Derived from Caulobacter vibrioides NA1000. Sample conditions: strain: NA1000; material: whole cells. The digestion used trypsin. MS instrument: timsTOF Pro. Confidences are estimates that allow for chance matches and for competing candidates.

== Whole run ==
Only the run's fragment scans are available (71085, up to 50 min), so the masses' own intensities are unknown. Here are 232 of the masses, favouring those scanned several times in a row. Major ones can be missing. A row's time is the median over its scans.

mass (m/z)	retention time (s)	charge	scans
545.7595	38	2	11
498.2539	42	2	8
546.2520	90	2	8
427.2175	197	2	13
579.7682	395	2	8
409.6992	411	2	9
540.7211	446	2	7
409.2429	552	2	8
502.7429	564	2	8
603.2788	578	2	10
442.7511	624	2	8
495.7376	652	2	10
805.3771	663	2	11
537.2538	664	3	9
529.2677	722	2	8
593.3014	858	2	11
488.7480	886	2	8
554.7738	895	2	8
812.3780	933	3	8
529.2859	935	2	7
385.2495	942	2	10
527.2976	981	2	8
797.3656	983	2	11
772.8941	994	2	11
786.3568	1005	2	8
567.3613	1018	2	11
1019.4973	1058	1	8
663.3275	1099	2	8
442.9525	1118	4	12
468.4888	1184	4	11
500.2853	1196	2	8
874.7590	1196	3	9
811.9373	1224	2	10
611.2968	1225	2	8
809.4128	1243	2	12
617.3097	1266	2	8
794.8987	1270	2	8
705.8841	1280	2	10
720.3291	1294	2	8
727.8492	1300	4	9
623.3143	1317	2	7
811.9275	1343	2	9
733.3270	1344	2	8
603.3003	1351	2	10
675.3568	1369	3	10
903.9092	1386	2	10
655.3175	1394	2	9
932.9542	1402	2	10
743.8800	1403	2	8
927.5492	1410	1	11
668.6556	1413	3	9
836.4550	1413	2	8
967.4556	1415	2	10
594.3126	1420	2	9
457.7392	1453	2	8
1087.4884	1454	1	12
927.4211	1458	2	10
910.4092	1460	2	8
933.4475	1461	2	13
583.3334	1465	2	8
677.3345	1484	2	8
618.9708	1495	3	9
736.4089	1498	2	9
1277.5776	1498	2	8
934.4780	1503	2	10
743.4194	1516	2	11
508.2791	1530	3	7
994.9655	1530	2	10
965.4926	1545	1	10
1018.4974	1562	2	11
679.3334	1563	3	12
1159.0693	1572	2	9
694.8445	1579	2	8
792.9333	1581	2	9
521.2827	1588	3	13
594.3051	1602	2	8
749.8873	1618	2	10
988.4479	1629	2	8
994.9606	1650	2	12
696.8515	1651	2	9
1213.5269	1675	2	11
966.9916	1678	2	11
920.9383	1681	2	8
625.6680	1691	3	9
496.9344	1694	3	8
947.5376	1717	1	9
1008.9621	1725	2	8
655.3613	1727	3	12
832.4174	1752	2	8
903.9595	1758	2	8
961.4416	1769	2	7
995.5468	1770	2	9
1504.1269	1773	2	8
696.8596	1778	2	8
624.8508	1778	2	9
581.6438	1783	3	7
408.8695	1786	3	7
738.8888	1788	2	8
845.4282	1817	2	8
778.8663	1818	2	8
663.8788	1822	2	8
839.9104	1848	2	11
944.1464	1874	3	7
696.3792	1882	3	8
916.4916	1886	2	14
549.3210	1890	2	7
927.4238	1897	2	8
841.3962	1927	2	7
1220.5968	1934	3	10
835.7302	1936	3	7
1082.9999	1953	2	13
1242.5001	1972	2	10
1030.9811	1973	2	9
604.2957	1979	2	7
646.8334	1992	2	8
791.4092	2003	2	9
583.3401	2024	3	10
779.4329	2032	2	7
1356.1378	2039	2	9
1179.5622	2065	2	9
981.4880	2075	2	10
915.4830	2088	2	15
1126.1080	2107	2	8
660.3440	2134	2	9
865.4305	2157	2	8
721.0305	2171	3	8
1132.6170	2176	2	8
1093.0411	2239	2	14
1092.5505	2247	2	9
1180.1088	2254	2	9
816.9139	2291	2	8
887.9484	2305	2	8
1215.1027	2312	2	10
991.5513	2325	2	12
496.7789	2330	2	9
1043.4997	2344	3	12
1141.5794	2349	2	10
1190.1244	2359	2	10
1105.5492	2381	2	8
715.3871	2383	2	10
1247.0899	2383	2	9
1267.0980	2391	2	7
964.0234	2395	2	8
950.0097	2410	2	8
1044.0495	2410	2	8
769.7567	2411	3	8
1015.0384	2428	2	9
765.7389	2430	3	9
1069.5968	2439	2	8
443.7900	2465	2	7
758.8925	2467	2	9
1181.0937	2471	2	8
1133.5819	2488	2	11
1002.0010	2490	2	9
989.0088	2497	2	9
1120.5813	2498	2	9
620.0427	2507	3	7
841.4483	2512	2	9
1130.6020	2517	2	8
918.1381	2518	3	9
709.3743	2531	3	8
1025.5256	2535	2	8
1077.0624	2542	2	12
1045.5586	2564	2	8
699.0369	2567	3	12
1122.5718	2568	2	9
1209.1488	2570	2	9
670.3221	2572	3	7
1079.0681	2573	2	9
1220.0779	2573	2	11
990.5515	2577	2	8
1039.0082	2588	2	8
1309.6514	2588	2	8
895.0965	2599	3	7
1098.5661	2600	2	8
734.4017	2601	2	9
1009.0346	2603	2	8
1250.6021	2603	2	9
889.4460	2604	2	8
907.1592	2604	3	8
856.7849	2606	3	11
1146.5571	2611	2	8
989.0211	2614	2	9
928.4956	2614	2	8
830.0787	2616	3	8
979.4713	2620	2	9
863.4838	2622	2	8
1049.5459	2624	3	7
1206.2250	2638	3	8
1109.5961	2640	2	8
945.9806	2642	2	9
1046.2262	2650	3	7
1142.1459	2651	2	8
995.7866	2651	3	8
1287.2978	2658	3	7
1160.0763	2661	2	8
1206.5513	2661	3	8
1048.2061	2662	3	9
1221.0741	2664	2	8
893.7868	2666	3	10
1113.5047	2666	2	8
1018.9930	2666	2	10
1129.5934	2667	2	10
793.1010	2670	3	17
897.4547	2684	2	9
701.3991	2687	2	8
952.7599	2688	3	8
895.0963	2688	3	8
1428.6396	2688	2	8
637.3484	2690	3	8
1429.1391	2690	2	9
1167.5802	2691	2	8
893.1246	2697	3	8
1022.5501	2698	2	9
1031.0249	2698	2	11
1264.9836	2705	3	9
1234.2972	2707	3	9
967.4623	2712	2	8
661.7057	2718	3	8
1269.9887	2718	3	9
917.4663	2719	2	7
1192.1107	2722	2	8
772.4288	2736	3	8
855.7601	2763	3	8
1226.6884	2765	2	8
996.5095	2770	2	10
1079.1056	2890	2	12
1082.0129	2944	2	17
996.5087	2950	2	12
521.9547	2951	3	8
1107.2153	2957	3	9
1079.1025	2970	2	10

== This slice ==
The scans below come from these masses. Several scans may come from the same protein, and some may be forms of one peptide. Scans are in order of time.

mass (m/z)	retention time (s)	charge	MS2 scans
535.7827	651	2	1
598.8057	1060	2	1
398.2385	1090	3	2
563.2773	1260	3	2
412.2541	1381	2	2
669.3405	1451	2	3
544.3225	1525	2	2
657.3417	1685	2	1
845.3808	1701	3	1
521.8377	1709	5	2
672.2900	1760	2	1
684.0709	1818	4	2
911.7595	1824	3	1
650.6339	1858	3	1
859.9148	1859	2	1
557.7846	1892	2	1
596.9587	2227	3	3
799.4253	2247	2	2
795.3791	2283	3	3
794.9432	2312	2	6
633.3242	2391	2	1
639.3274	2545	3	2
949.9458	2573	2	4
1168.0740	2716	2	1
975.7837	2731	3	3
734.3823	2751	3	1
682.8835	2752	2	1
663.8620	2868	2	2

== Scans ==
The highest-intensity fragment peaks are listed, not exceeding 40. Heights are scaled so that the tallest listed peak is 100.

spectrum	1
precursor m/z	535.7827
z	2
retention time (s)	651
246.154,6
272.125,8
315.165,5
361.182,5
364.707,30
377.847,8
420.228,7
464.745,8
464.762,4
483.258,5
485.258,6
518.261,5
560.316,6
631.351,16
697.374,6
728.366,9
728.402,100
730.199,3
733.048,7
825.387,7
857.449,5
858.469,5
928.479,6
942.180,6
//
Best hit: AAAEPAAKDAR 0.99
Assigned peaks: 246.15 -> y2, 272.13 -> internal-AAE, 315.17 -> internal-AKD, 361.18 -> y3, 364.71 -> y7^2, 420.23 -> y8-18^2, 464.75 -> y9^2, 483.26 -> internal-PAAKD, 560.32 -> y5, 631.35 -> y6, 728.40 -> y7, 857.45 -> y8, 928.48 -> y9

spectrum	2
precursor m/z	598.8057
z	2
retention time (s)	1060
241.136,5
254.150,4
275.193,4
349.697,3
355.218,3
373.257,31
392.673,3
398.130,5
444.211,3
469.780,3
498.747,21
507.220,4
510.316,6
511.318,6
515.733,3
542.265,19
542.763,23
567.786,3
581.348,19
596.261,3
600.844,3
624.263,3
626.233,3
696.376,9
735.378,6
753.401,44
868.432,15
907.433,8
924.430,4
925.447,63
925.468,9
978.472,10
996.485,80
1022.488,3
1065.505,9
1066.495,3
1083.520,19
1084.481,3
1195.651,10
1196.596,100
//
Best hit: no reliable match

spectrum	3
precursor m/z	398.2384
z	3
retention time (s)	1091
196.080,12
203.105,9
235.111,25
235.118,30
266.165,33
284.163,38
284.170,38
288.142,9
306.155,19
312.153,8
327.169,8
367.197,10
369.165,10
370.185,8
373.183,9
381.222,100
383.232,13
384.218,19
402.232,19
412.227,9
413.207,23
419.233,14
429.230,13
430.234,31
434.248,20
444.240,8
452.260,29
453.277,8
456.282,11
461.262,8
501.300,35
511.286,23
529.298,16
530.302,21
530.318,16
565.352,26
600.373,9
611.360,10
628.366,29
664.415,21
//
Best hit: KATEVVLAPHK 0.99
Assigned peaks: 235.12 -> internal-PH, 284.16 -> b3-17, 284.17 -> y2, 306.16 -> internal-APH, 381.22 -> y3, 402.23 -> a4, 412.23 -> b4-18, 413.21 -> b4-17, 430.23 -> b4, 434.25 -> y4-18, 452.26 -> y4, 501.30 -> a5, 511.29 -> b5-18, 529.30 -> b5, 565.35 -> y5, 600.37 -> a6, 628.37 -> b6, 664.42 -> y6

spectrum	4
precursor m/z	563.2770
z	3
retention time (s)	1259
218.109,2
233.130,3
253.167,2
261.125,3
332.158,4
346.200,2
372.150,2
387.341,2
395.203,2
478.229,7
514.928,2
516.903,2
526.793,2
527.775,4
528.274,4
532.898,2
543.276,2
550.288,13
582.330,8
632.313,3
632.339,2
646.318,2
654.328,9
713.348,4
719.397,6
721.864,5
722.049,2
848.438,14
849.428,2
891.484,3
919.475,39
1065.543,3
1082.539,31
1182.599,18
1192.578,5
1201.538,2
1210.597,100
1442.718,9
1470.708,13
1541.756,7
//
Best hit: LRPSAGHEAYQPYAQ 0.99
Assigned peaks: 233.13 -> internal-PY-28, 253.17 -> b2-17, 261.13 -> internal-PY, 332.16 -> internal-PYA, 478.23 -> y4, 582.33 -> b6, 654.33 -> b12^2, 719.40 -> b7, 848.44 -> b8, 891.48 -> a9, 919.48 -> b9, 1082.54 -> b10, 1182.60 -> a11, 1192.58 -> b11-18, 1210.60 -> b11, 1442.72 -> a13, 1470.71 -> b13, 1541.76 -> b14

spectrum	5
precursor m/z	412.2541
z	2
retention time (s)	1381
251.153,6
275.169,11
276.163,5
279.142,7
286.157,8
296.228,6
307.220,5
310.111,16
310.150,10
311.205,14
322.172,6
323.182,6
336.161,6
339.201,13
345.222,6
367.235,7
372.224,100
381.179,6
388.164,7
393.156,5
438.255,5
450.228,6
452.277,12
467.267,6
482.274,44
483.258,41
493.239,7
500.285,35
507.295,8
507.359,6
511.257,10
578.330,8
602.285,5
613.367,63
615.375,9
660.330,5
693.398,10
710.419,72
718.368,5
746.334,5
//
Best hit: LPLQPAGK 0.99
Assigned peaks: 275.17 -> y3, 339.20 -> internal-PLQ, 372.22 -> y4, 483.26 -> y5-17, 500.29 -> y5, 507.30 -> internal-PLQPA, 613.37 -> y6, 693.40 -> y7-17, 710.42 -> y7

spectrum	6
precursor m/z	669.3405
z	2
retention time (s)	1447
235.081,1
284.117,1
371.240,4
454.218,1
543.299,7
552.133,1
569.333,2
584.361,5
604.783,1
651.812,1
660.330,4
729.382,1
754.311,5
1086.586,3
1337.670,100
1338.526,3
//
Best hit: HDSLWDGRPVR 0.90
Assigned peaks: 235.08 -> b2-18, 371.24 -> y3, 543.30 -> y9^2, 584.36 -> y5, 660.33 -> prec-18^2, 754.31 -> b6, 1337.67 -> prec

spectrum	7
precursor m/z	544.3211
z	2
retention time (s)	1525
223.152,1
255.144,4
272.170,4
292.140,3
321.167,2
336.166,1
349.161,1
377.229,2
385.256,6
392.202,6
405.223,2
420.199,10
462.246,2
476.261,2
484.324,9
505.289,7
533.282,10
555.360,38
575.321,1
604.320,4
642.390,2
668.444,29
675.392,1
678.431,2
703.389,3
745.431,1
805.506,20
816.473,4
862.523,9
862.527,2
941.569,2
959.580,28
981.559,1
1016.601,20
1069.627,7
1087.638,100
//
Best hit: AGPGHIAVIPR 0.99
Assigned peaks: 255.14 -> y2-17, 272.17 -> y2, 292.14 -> internal-PGH, 349.16 -> internal-GPGH, 385.26 -> y3, 392.20 -> a5, 405.22 -> internal-PGHI, 420.20 -> b5, 476.26 -> internal-PGHIA, 484.32 -> y4, 505.29 -> a6, 533.28 -> b6, 555.36 -> y5, 604.32 -> b7, 668.44 -> y6, 675.39 -> a8, 703.39 -> b8, 805.51 -> y7, 816.47 -> b9, 862.53 -> y8, 959.58 -> y9, 1016.60 -> y10, 1087.64 -> prec

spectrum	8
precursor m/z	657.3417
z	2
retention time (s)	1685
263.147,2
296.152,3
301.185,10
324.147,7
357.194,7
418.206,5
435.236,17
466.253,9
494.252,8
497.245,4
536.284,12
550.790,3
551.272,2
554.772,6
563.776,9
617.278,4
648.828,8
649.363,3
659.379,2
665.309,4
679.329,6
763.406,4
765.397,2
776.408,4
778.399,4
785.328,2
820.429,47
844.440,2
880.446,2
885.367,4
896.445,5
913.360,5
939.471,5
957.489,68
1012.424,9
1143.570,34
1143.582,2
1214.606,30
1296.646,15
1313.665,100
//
Best hit: VAWHGNLTPYR 0.99
Assigned peaks: 296.15 -> internal-WH-28, 324.15 -> internal-WH, 357.19 -> b3, 418.21 -> y3-17, 435.24 -> y3, 466.25 -> a4, 494.25 -> b4, 536.28 -> y4, 551.27 -> b5, 563.78 -> y9-17^2, 648.83 -> prec-17^2, 649.36 -> y5, 665.31 -> b6, 763.41 -> y6, 778.40 -> b7, 820.43 -> y7, 939.47 -> y8-18, 957.49 -> y8, 1143.57 -> y9, 1214.61 -> y10, 1313.67 -> prec

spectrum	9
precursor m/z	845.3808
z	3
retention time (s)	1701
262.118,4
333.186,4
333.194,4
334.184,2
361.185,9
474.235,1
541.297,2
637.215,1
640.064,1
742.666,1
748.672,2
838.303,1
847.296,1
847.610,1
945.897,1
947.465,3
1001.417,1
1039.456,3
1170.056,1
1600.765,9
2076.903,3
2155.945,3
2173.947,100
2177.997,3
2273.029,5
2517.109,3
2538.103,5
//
Best hit: GGFVPGGASLHNC(+57.02)MSDHGPDVASHK 0.60
Assigned peaks: 262.12 -> b3, 333.19 -> a4, 361.19 -> b4, 474.24 -> y9^2, 947.47 -> y9, 1001.42 -> y19-18^2, 2076.90 -> y20, 2155.95 -> y21-18, 2173.95 -> y21, 2273.03 -> y22

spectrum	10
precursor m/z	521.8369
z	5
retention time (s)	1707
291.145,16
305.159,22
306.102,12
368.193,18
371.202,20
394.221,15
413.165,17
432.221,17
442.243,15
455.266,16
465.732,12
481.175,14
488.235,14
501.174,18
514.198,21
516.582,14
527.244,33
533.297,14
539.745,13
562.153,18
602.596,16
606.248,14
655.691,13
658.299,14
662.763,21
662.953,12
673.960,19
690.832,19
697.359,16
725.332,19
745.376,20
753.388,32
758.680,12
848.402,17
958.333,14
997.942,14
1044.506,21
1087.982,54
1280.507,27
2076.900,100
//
Best hit: AGGFVPGGASLHNC(+57.02)MSDHGPDVASHK 0.60
Assigned peaks: 368.19 -> y7-18^2, 371.20 -> y3, 432.22 -> b5, 442.24 -> y4, 465.73 -> y9-17^2, 673.96 -> y19^3, 725.33 -> y21^3, 753.39 -> y7, 1044.51 -> y10-18, 2076.90 -> y20

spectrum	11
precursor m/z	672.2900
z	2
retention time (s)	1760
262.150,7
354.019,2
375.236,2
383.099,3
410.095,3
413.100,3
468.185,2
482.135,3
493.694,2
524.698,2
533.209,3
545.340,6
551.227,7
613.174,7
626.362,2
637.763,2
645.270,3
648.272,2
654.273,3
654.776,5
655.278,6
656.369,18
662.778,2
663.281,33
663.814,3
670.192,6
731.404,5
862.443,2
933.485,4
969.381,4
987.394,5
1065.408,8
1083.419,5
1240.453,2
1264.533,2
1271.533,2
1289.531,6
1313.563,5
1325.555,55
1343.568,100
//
Best hit: no peptide assigned

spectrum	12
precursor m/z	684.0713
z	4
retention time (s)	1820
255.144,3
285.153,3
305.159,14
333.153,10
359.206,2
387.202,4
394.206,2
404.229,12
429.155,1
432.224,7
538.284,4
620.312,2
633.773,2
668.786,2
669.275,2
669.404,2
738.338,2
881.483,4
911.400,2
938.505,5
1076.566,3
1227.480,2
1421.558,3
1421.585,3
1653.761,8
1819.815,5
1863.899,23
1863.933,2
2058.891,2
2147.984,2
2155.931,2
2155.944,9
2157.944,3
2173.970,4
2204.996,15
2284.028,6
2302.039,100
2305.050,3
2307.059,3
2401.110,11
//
Best hit: AGGFVPGGASLHNC(+57.02)MSDHGPDVASHKK 0.90
Assigned peaks: 305.16 -> a4, 333.15 -> b4, 404.23 -> a5, 432.22 -> b5, 538.28 -> y10^2, 669.40 -> y6, 881.48 -> y8, 938.51 -> y9, 1819.82 -> y16, 2147.98 -> y20, 2205.00 -> y21, 2284.03 -> y22-18, 2302.04 -> y22, 2401.11 -> y23

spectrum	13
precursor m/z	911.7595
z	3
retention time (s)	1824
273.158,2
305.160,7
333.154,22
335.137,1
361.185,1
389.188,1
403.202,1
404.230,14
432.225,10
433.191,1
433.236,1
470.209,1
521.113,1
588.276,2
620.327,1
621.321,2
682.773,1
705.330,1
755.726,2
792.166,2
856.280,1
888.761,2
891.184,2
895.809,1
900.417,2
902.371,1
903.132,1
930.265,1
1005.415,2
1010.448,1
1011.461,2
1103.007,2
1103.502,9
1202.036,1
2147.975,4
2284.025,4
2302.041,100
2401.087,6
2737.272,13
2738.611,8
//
The same neutral mass as scan 12, in a different charge state and at about the same time. Recurring here: scan 12's b4, b5, y20, y22 and y23.
Best hit: AGGFVPGGASLHNC(+57.02)MSDHGPDVASHKK 0.60
Assigned peaks: 305.16 -> a4, 333.15 -> b4, 361.19 -> internal-GGFV, 404.23 -> a5, 432.23 -> b5, 1010.45 -> y18^2, 1103.01 -> y21^2, 2147.98 -> y20, 2284.03 -> y22-18, 2302.04 -> y22, 2401.09 -> y23

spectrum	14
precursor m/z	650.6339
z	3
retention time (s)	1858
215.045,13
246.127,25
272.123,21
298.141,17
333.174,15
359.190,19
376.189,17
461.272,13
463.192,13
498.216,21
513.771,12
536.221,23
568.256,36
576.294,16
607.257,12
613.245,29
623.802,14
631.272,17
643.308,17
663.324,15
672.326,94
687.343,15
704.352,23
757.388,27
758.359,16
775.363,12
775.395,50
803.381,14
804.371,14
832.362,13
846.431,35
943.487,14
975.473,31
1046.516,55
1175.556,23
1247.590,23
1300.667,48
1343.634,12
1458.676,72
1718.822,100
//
Best hit: AC(+57.02)LFDPAEAEAAQDKEGK 0.99
Assigned peaks: 272.12 -> internal-AEA, 298.14 -> internal-PAE, 333.17 -> y3, 376.19 -> internal-LFD, 461.27 -> y4, 498.22 -> internal-PAEAE, 536.22 -> internal-C(+57.02)LFD, 576.29 -> y5, 607.26 -> b5, 623.80 -> y12^2, 663.32 -> y13-18^2, 672.33 -> y13^2, 687.34 -> y6-17, 704.35 -> y6, 757.39 -> y7-18, 758.36 -> y7-17, 775.40 -> y7, 803.38 -> y15^2, 846.43 -> y8, 975.47 -> y9, 1046.52 -> y10, 1175.56 -> y11, 1343.63 -> y13, 1458.68 -> y14, 1718.82 -> y16

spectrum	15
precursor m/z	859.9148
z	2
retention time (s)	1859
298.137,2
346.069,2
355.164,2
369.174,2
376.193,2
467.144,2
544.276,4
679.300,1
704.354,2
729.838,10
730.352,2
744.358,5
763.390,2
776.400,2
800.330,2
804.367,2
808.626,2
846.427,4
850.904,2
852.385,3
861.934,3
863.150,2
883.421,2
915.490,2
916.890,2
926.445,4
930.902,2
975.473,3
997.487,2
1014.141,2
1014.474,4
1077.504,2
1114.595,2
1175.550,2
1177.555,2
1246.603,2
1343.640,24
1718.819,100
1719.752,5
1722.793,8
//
Against scan 14, this peptide measures about 231.06 Da lighter. Recurring here: that scan's y6, y8, y9, y11 and y13.
Best hit: LFDPAEAEAAQDKEGK 0.90
Assigned peaks: 298.14 -> internal-PAE, 369.17 -> internal-PAEA, 544.28 -> b5, 704.35 -> y6, 729.84 -> y14^2, 744.36 -> b7, 846.43 -> y8, 850.90 -> prec-18^2, 975.47 -> y9, 1175.55 -> y11, 1246.60 -> y12, 1343.64 -> y13, 1718.82 -> prec

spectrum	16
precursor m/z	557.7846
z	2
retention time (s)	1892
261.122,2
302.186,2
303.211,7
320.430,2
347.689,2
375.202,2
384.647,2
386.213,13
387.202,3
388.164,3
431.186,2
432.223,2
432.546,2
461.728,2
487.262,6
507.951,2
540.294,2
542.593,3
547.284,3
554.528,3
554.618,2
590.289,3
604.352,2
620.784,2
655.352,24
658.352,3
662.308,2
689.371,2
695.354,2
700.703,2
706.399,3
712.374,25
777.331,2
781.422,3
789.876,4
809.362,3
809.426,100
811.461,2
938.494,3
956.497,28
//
Best hit: SAFPGPATPNR 0.99
Assigned peaks: 347.69 -> y7-18^2, 386.21 -> y3, 487.26 -> y4, 540.29 -> y5-18, 655.35 -> y6, 712.37 -> y7, 809.43 -> y8, 956.50 -> y9

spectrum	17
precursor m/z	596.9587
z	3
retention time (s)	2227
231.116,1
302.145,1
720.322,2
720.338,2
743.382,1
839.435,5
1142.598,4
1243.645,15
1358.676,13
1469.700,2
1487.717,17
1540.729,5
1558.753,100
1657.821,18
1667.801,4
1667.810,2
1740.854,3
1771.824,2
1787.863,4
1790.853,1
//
Best hit: MVAEDTFRPPWFHR 0.99
Assigned peaks: 231.12 -> b2, 839.44 -> y6, 1142.60 -> y8, 1243.65 -> y9, 1358.68 -> y10, 1469.70 -> y11-18, 1487.72 -> y11, 1540.73 -> y12-18, 1558.75 -> y12, 1657.82 -> y13

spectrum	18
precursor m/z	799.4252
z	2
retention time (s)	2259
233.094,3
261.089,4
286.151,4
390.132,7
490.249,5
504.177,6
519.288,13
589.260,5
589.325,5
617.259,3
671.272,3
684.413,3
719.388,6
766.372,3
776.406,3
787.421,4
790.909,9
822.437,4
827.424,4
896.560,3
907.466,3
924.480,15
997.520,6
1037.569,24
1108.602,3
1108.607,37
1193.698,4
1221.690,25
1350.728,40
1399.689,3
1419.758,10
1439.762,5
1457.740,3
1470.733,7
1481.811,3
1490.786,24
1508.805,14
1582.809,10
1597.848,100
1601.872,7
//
Best hit: WVFRPTHLALESAA 0.99
Assigned peaks: 286.15 -> b2, 490.25 -> y5, 519.29 -> b8^2, 589.33 -> b4, 719.39 -> b12^2, 787.42 -> b6, 790.91 -> prec-17^2, 907.47 -> b7-17, 924.48 -> b7, 1037.57 -> b8, 1108.61 -> b9, 1193.70 -> a10, 1221.69 -> b10, 1350.73 -> b11, 1419.76 -> b12-18, 1490.79 -> b13-18, 1508.81 -> b13, 1597.85 -> prec

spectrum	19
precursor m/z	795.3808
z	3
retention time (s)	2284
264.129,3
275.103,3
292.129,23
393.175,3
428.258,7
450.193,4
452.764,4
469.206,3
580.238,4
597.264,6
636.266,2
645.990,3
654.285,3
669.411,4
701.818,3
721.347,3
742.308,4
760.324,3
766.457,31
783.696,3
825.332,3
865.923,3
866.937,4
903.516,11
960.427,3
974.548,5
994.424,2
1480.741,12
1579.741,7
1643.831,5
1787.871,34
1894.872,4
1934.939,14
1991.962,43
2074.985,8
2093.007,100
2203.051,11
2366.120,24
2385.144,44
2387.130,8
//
Best hit: YQTGFGSYFETEAHPGALPVGR 0.99
Assigned peaks: 264.13 -> a2, 275.10 -> b2-17, 292.13 -> b2, 393.18 -> b3, 428.26 -> y4, 450.19 -> b4, 580.24 -> b5-17, 597.26 -> b5, 636.27 -> b6-18, 654.29 -> b6, 669.41 -> y7, 766.46 -> y8, 865.92 -> y16^2, 903.52 -> y9, 974.55 -> y10, 1480.74 -> y14, 1643.83 -> y15, 1787.87 -> y17, 1934.94 -> y18, 1991.96 -> y19, 2074.99 -> y20-18, 2093.01 -> y20, 2203.05 -> y21-18

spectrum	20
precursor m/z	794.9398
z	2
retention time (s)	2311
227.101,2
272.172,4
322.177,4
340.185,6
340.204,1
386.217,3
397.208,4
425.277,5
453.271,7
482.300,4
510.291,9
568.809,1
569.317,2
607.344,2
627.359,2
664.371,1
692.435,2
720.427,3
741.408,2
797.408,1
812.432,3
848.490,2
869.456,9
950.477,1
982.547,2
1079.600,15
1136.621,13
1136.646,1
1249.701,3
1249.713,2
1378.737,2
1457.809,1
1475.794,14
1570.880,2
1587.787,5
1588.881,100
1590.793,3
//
Best hit: LPELGPIGANGLANPR 0.99
Assigned peaks: 227.10 -> internal-PE, 272.17 -> y2, 322.18 -> b3-18, 340.19 -> b3, 386.22 -> y3, 397.21 -> internal-PELG, 425.28 -> a4, 453.27 -> b4, 482.30 -> a5, 510.29 -> b5, 568.81 -> y12^2, 607.34 -> b6, 627.36 -> y6, 692.44 -> a7, 720.43 -> b7, 741.41 -> y7, 812.43 -> y8, 848.49 -> b9, 869.46 -> y9, 982.55 -> y10, 1079.60 -> y11, 1136.62 -> y12, 1249.70 -> y13, 1378.74 -> y14, 1457.81 -> y15-18, 1475.79 -> y15, 1588.88 -> prec

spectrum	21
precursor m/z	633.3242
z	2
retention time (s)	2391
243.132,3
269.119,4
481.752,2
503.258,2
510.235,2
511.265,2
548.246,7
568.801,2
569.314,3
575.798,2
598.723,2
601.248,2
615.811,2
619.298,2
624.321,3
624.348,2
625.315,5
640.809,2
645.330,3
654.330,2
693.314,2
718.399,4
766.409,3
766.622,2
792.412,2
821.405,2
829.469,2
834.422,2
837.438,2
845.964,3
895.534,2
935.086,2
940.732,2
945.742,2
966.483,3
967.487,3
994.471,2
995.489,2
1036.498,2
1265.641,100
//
Best hit: ERFDLWFPR 0.90
Assigned peaks: 269.12 -> b2-17, 481.75 -> y7-18^2, 548.25 -> b4, 568.80 -> y8^2, 624.32 -> prec-18^2, 718.40 -> y5, 966.48 -> a7, 967.49 -> a7 13C, 994.47 -> b7, 1265.64 -> prec

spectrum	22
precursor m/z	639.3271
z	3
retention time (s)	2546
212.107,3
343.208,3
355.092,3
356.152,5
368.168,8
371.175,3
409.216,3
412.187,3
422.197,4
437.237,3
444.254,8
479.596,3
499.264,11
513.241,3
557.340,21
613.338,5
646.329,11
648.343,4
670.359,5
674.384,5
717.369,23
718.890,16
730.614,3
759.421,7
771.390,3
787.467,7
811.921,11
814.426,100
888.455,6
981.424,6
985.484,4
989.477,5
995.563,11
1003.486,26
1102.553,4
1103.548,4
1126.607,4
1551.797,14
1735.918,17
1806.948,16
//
Best hit: FHTLFLEDVPC(+57.02)LTPAR 0.99
Assigned peaks: 343.21 -> y3, 368.17 -> b3-18, 371.18 -> internal-PC(+57.02)L, 444.25 -> y4, 499.26 -> b4, 557.34 -> y5, 646.33 -> b5, 717.37 -> y6, 759.42 -> b6, 814.43 -> y7, 888.46 -> b7, 985.48 -> b8-18, 1003.49 -> b8, 1102.55 -> b9, 1103.55 -> b9 13C

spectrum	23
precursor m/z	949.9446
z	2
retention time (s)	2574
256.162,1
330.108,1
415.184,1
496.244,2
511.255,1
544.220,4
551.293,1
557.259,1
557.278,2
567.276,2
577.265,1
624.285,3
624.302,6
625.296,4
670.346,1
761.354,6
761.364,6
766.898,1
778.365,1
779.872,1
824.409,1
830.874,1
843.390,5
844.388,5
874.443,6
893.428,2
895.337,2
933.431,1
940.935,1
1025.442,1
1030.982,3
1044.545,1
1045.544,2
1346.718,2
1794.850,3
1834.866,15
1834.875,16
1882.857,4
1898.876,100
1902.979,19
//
Best hit: NVMSEFM(+15.99)GLIHGAYDAK 0.50 / NVM(+15.99)SEFMGLIHGAYDAK 0.40
Localization is not certain.
Assigned peaks (top candidate): 496.24 -> y4, 567.28 -> y5, 624.30 -> y6, 761.35 -> y7, 843.39 -> y15^2, 874.44 -> y8, 895.34 -> b8-17, 940.94 -> prec-18^2, 1025.44 -> b9, 1044.55 -> y10, 1045.54 -> y10 13C, 1898.88 -> prec

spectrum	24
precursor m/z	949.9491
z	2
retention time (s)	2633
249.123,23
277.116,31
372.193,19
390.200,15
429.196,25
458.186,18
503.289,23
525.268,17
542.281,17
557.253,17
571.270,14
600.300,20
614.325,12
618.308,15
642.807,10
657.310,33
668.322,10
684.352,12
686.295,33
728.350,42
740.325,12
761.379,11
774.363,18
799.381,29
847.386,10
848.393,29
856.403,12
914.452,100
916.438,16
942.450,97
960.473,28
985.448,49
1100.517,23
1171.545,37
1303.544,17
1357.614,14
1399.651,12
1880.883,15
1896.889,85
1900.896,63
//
Best hit: LEADLDAAGEPGFSFFGR 0.90
Assigned peaks: 429.20 -> b4, 542.28 -> b5, 657.31 -> b6, 728.35 -> b7, 799.38 -> b8, 856.40 -> b9, 914.45 -> y8, 985.45 -> b10, 1100.52 -> y10, 1171.55 -> y11, 1357.61 -> y13

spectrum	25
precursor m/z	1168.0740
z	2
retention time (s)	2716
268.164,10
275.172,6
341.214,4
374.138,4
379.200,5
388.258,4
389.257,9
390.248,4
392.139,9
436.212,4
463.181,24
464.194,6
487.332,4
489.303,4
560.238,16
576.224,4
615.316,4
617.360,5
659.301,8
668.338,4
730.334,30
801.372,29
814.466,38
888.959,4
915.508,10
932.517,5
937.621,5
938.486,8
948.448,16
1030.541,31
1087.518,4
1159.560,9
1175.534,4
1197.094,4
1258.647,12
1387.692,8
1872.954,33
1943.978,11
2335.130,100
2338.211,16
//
Best hit: DFEAPVAAFEDIDTPTQ(+0.98)VIQK 0.95
Assigned peaks: 268.16 -> internal-APV, 275.17 -> y2, 374.14 -> b3-18, 388.26 -> y3, 392.14 -> b3, 463.18 -> b4, 487.33 -> y4, 560.24 -> b5, 615.32 -> internal-PVAAFE, 659.30 -> b6, 730.33 -> b7, 801.37 -> b8, 814.47 -> y7, 915.51 -> y8, 948.45 -> b9, 1030.54 -> y9, 1159.56 -> prec-17^2, 1258.65 -> y11, 1387.69 -> y12, 1872.95 -> y17, 1943.98 -> y18, 2335.13 -> prec

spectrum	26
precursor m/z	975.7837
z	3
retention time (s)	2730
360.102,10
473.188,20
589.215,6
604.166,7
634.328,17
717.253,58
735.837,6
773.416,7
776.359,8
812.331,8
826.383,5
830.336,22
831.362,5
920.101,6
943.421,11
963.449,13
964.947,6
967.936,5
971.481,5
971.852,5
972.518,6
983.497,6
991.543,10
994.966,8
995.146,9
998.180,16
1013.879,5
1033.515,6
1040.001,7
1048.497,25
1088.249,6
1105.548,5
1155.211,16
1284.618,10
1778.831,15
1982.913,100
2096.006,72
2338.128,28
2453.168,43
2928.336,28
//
Best hit: DDEIDEILGFNLGADDYMHKPFSQR 0.90
Assigned peaks: 360.10 -> b3, 473.19 -> b4, 634.33 -> y5, 717.25 -> b6, 776.36 -> y13^2, 812.33 -> b7-18, 830.34 -> b7, 943.42 -> b8, 963.45 -> y16^2, 1040.00 -> y18-17^2, 1048.50 -> y18^2, 1778.83 -> y15, 1982.91 -> y17, 2096.01 -> y18, 2338.13 -> y20, 2453.17 -> y21

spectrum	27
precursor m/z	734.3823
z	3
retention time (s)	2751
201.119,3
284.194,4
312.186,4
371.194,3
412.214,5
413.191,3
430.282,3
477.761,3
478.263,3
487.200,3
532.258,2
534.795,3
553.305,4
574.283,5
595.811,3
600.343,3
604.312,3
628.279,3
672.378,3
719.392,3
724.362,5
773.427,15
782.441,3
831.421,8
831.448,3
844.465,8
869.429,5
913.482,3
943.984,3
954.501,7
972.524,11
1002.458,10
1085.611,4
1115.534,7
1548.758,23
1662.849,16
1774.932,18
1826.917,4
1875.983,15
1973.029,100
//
Best hit: DLPTILTEQIAHFFQHYK 0.90
Assigned peaks: 371.19 -> internal-EQI, 413.19 -> internal-FQH, 595.81 -> y9^2, 724.36 -> y11^2, 831.42 -> y13^2, 869.43 -> y6, 1548.76 -> y12, 1774.93 -> y14, 1875.98 -> y15, 1973.03 -> y16

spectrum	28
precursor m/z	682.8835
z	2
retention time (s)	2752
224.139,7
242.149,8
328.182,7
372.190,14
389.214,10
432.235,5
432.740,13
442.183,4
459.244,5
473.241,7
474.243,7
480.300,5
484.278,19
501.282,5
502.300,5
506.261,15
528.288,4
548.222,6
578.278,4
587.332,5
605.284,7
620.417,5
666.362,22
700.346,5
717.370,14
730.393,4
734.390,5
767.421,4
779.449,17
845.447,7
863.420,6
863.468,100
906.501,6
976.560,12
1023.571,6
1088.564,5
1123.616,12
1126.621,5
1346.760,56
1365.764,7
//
Best hit: QLFLPFIDMLK 0.90
Assigned peaks: 224.14 -> b2-18, 242.15 -> b2, 372.19 -> b3-17, 389.21 -> b3, 432.24 -> y7^2, 473.24 -> internal-IDML, 502.30 -> b4, 506.26 -> y4, 845.45 -> y7-18, 863.47 -> y7, 976.56 -> y8, 1123.62 -> y9

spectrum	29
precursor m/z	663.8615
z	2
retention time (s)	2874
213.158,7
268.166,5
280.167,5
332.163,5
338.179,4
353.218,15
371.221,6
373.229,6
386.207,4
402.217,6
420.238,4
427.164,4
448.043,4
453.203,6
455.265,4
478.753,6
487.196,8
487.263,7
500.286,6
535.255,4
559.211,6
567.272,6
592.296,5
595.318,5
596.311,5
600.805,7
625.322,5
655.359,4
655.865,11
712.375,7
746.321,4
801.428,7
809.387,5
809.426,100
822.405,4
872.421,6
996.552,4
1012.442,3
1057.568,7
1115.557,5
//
Compared with scan 16, the neutral mass is about 212.15 Da heavier. Shared peaks include that scan's y3, y4, y6, y7 and y8.
Best hit: LVSAFPGPATPNR 0.99
Assigned peaks: 213.16 -> b2, 353.22 -> b4-18, 386.21 -> y3, 478.75 -> y9^2, 487.26 -> y4, 500.29 -> b5-18, 655.36 -> y6, 712.38 -> y7, 809.43 -> y8

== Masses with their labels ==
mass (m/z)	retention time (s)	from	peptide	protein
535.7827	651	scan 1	AAAEPAAKDAR	Uncharacterized protein (A0A0H3C5W4)
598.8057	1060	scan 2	no label	-
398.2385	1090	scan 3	KATEVVLAPHK	hmgA
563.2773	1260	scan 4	LRPSAGHEAYQPYAQ	hmgA
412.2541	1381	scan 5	LPLQPAGK	Uncharacterized protein (A0A0H3C5W4)
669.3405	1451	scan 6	HDSLWDGRPVR	chvI
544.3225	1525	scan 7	AGPGHIAVIPR	hmgA
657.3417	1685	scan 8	VAWHGNLTPYR	hmgA
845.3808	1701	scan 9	GGFVPGGASLHNC(+57.02)MSDHGPDVASHK (uncertain)	hmgA, if the peptide is right
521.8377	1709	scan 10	AGGFVPGGASLHNC(+57.02)MSDHGPDVASHK (uncertain)	hmgA, if the peptide is right
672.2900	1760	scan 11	no label	-
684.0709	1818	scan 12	AGGFVPGGASLHNC(+57.02)MSDHGPDVASHKK	hmgA
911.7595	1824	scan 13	AGGFVPGGASLHNC(+57.02)MSDHGPDVASHKK (uncertain)	hmgA, if the peptide is right
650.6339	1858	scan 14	AC(+57.02)LFDPAEAEAAQDKEGK	fixI
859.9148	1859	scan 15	LFDPAEAEAAQDKEGK	fixI
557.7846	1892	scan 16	SAFPGPATPNR	hmgA
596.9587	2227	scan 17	MVAEDTFRPPWFHR	hmgA
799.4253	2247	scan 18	WVFRPTHLALESAA	hmgA
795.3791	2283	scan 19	YQTGFGSYFETEAHPGALPVGR	hmgA
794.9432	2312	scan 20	LPELGPIGANGLANPR	hmgA
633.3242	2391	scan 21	ERFDLWFPR	DUF2891 domain-containing protein (A0A0H3C6W9)
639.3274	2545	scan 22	FHTLFLEDVPC(+57.02)LTPAR	zapE
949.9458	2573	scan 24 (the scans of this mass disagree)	LEADLDAAGEPGFSFFGR	zapE
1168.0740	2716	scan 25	DFEAPVAAFEDIDTPTQ(+0.98)VIQK	hmgA
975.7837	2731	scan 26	DDEIDEILGFNLGADDYMHKPFSQR	chvI
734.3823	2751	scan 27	DLPTILTEQIAHFFQHYK	ppa
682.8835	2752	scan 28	QLFLPFIDMLK	zapE
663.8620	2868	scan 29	LVSAFPGPATPNR	hmgA

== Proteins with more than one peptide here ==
- Scans 1 and 5: 2 peptides of Uncharacterized protein (CCNA_00076, A0A0H3C5W4). These scans cover residues 14-24 and 57-64 of its 127 residues.
- Scans 3, 4, 7, 8, 12, 16, 17, 18, 19, 20, 23, 25 and 29: 13 peptides of Homogentisate 1,2-dioxygenase (hmgA, B8H072). These scans cover residues 5-26, 61-75, 78-90, 167-177, 203-239, 257-267, 314-381 and 394-407 of its 425 residues. Scans 9, 10 and 13 may belong here too.
- Scans 6 and 26: 2 peptides of Two-component response regulator chvI (chvI, A0A0H3C437). These scans cover residues 82-106 and 150-160 of its 235 residues.
- Scans 14 and 15: 2 peptides of E1-E2 cation pump ATPase fixI (fixI, A0A0H3C6P0). These scans cover residues 88-105 of its 724 residues.
- Scans 22, 24 and 28: 3 peptides of Cell division protein ZapE (zapE, A0A0H3CC45). These scans cover residues 34-51, 188-198 and 294-309 of its 372 residues.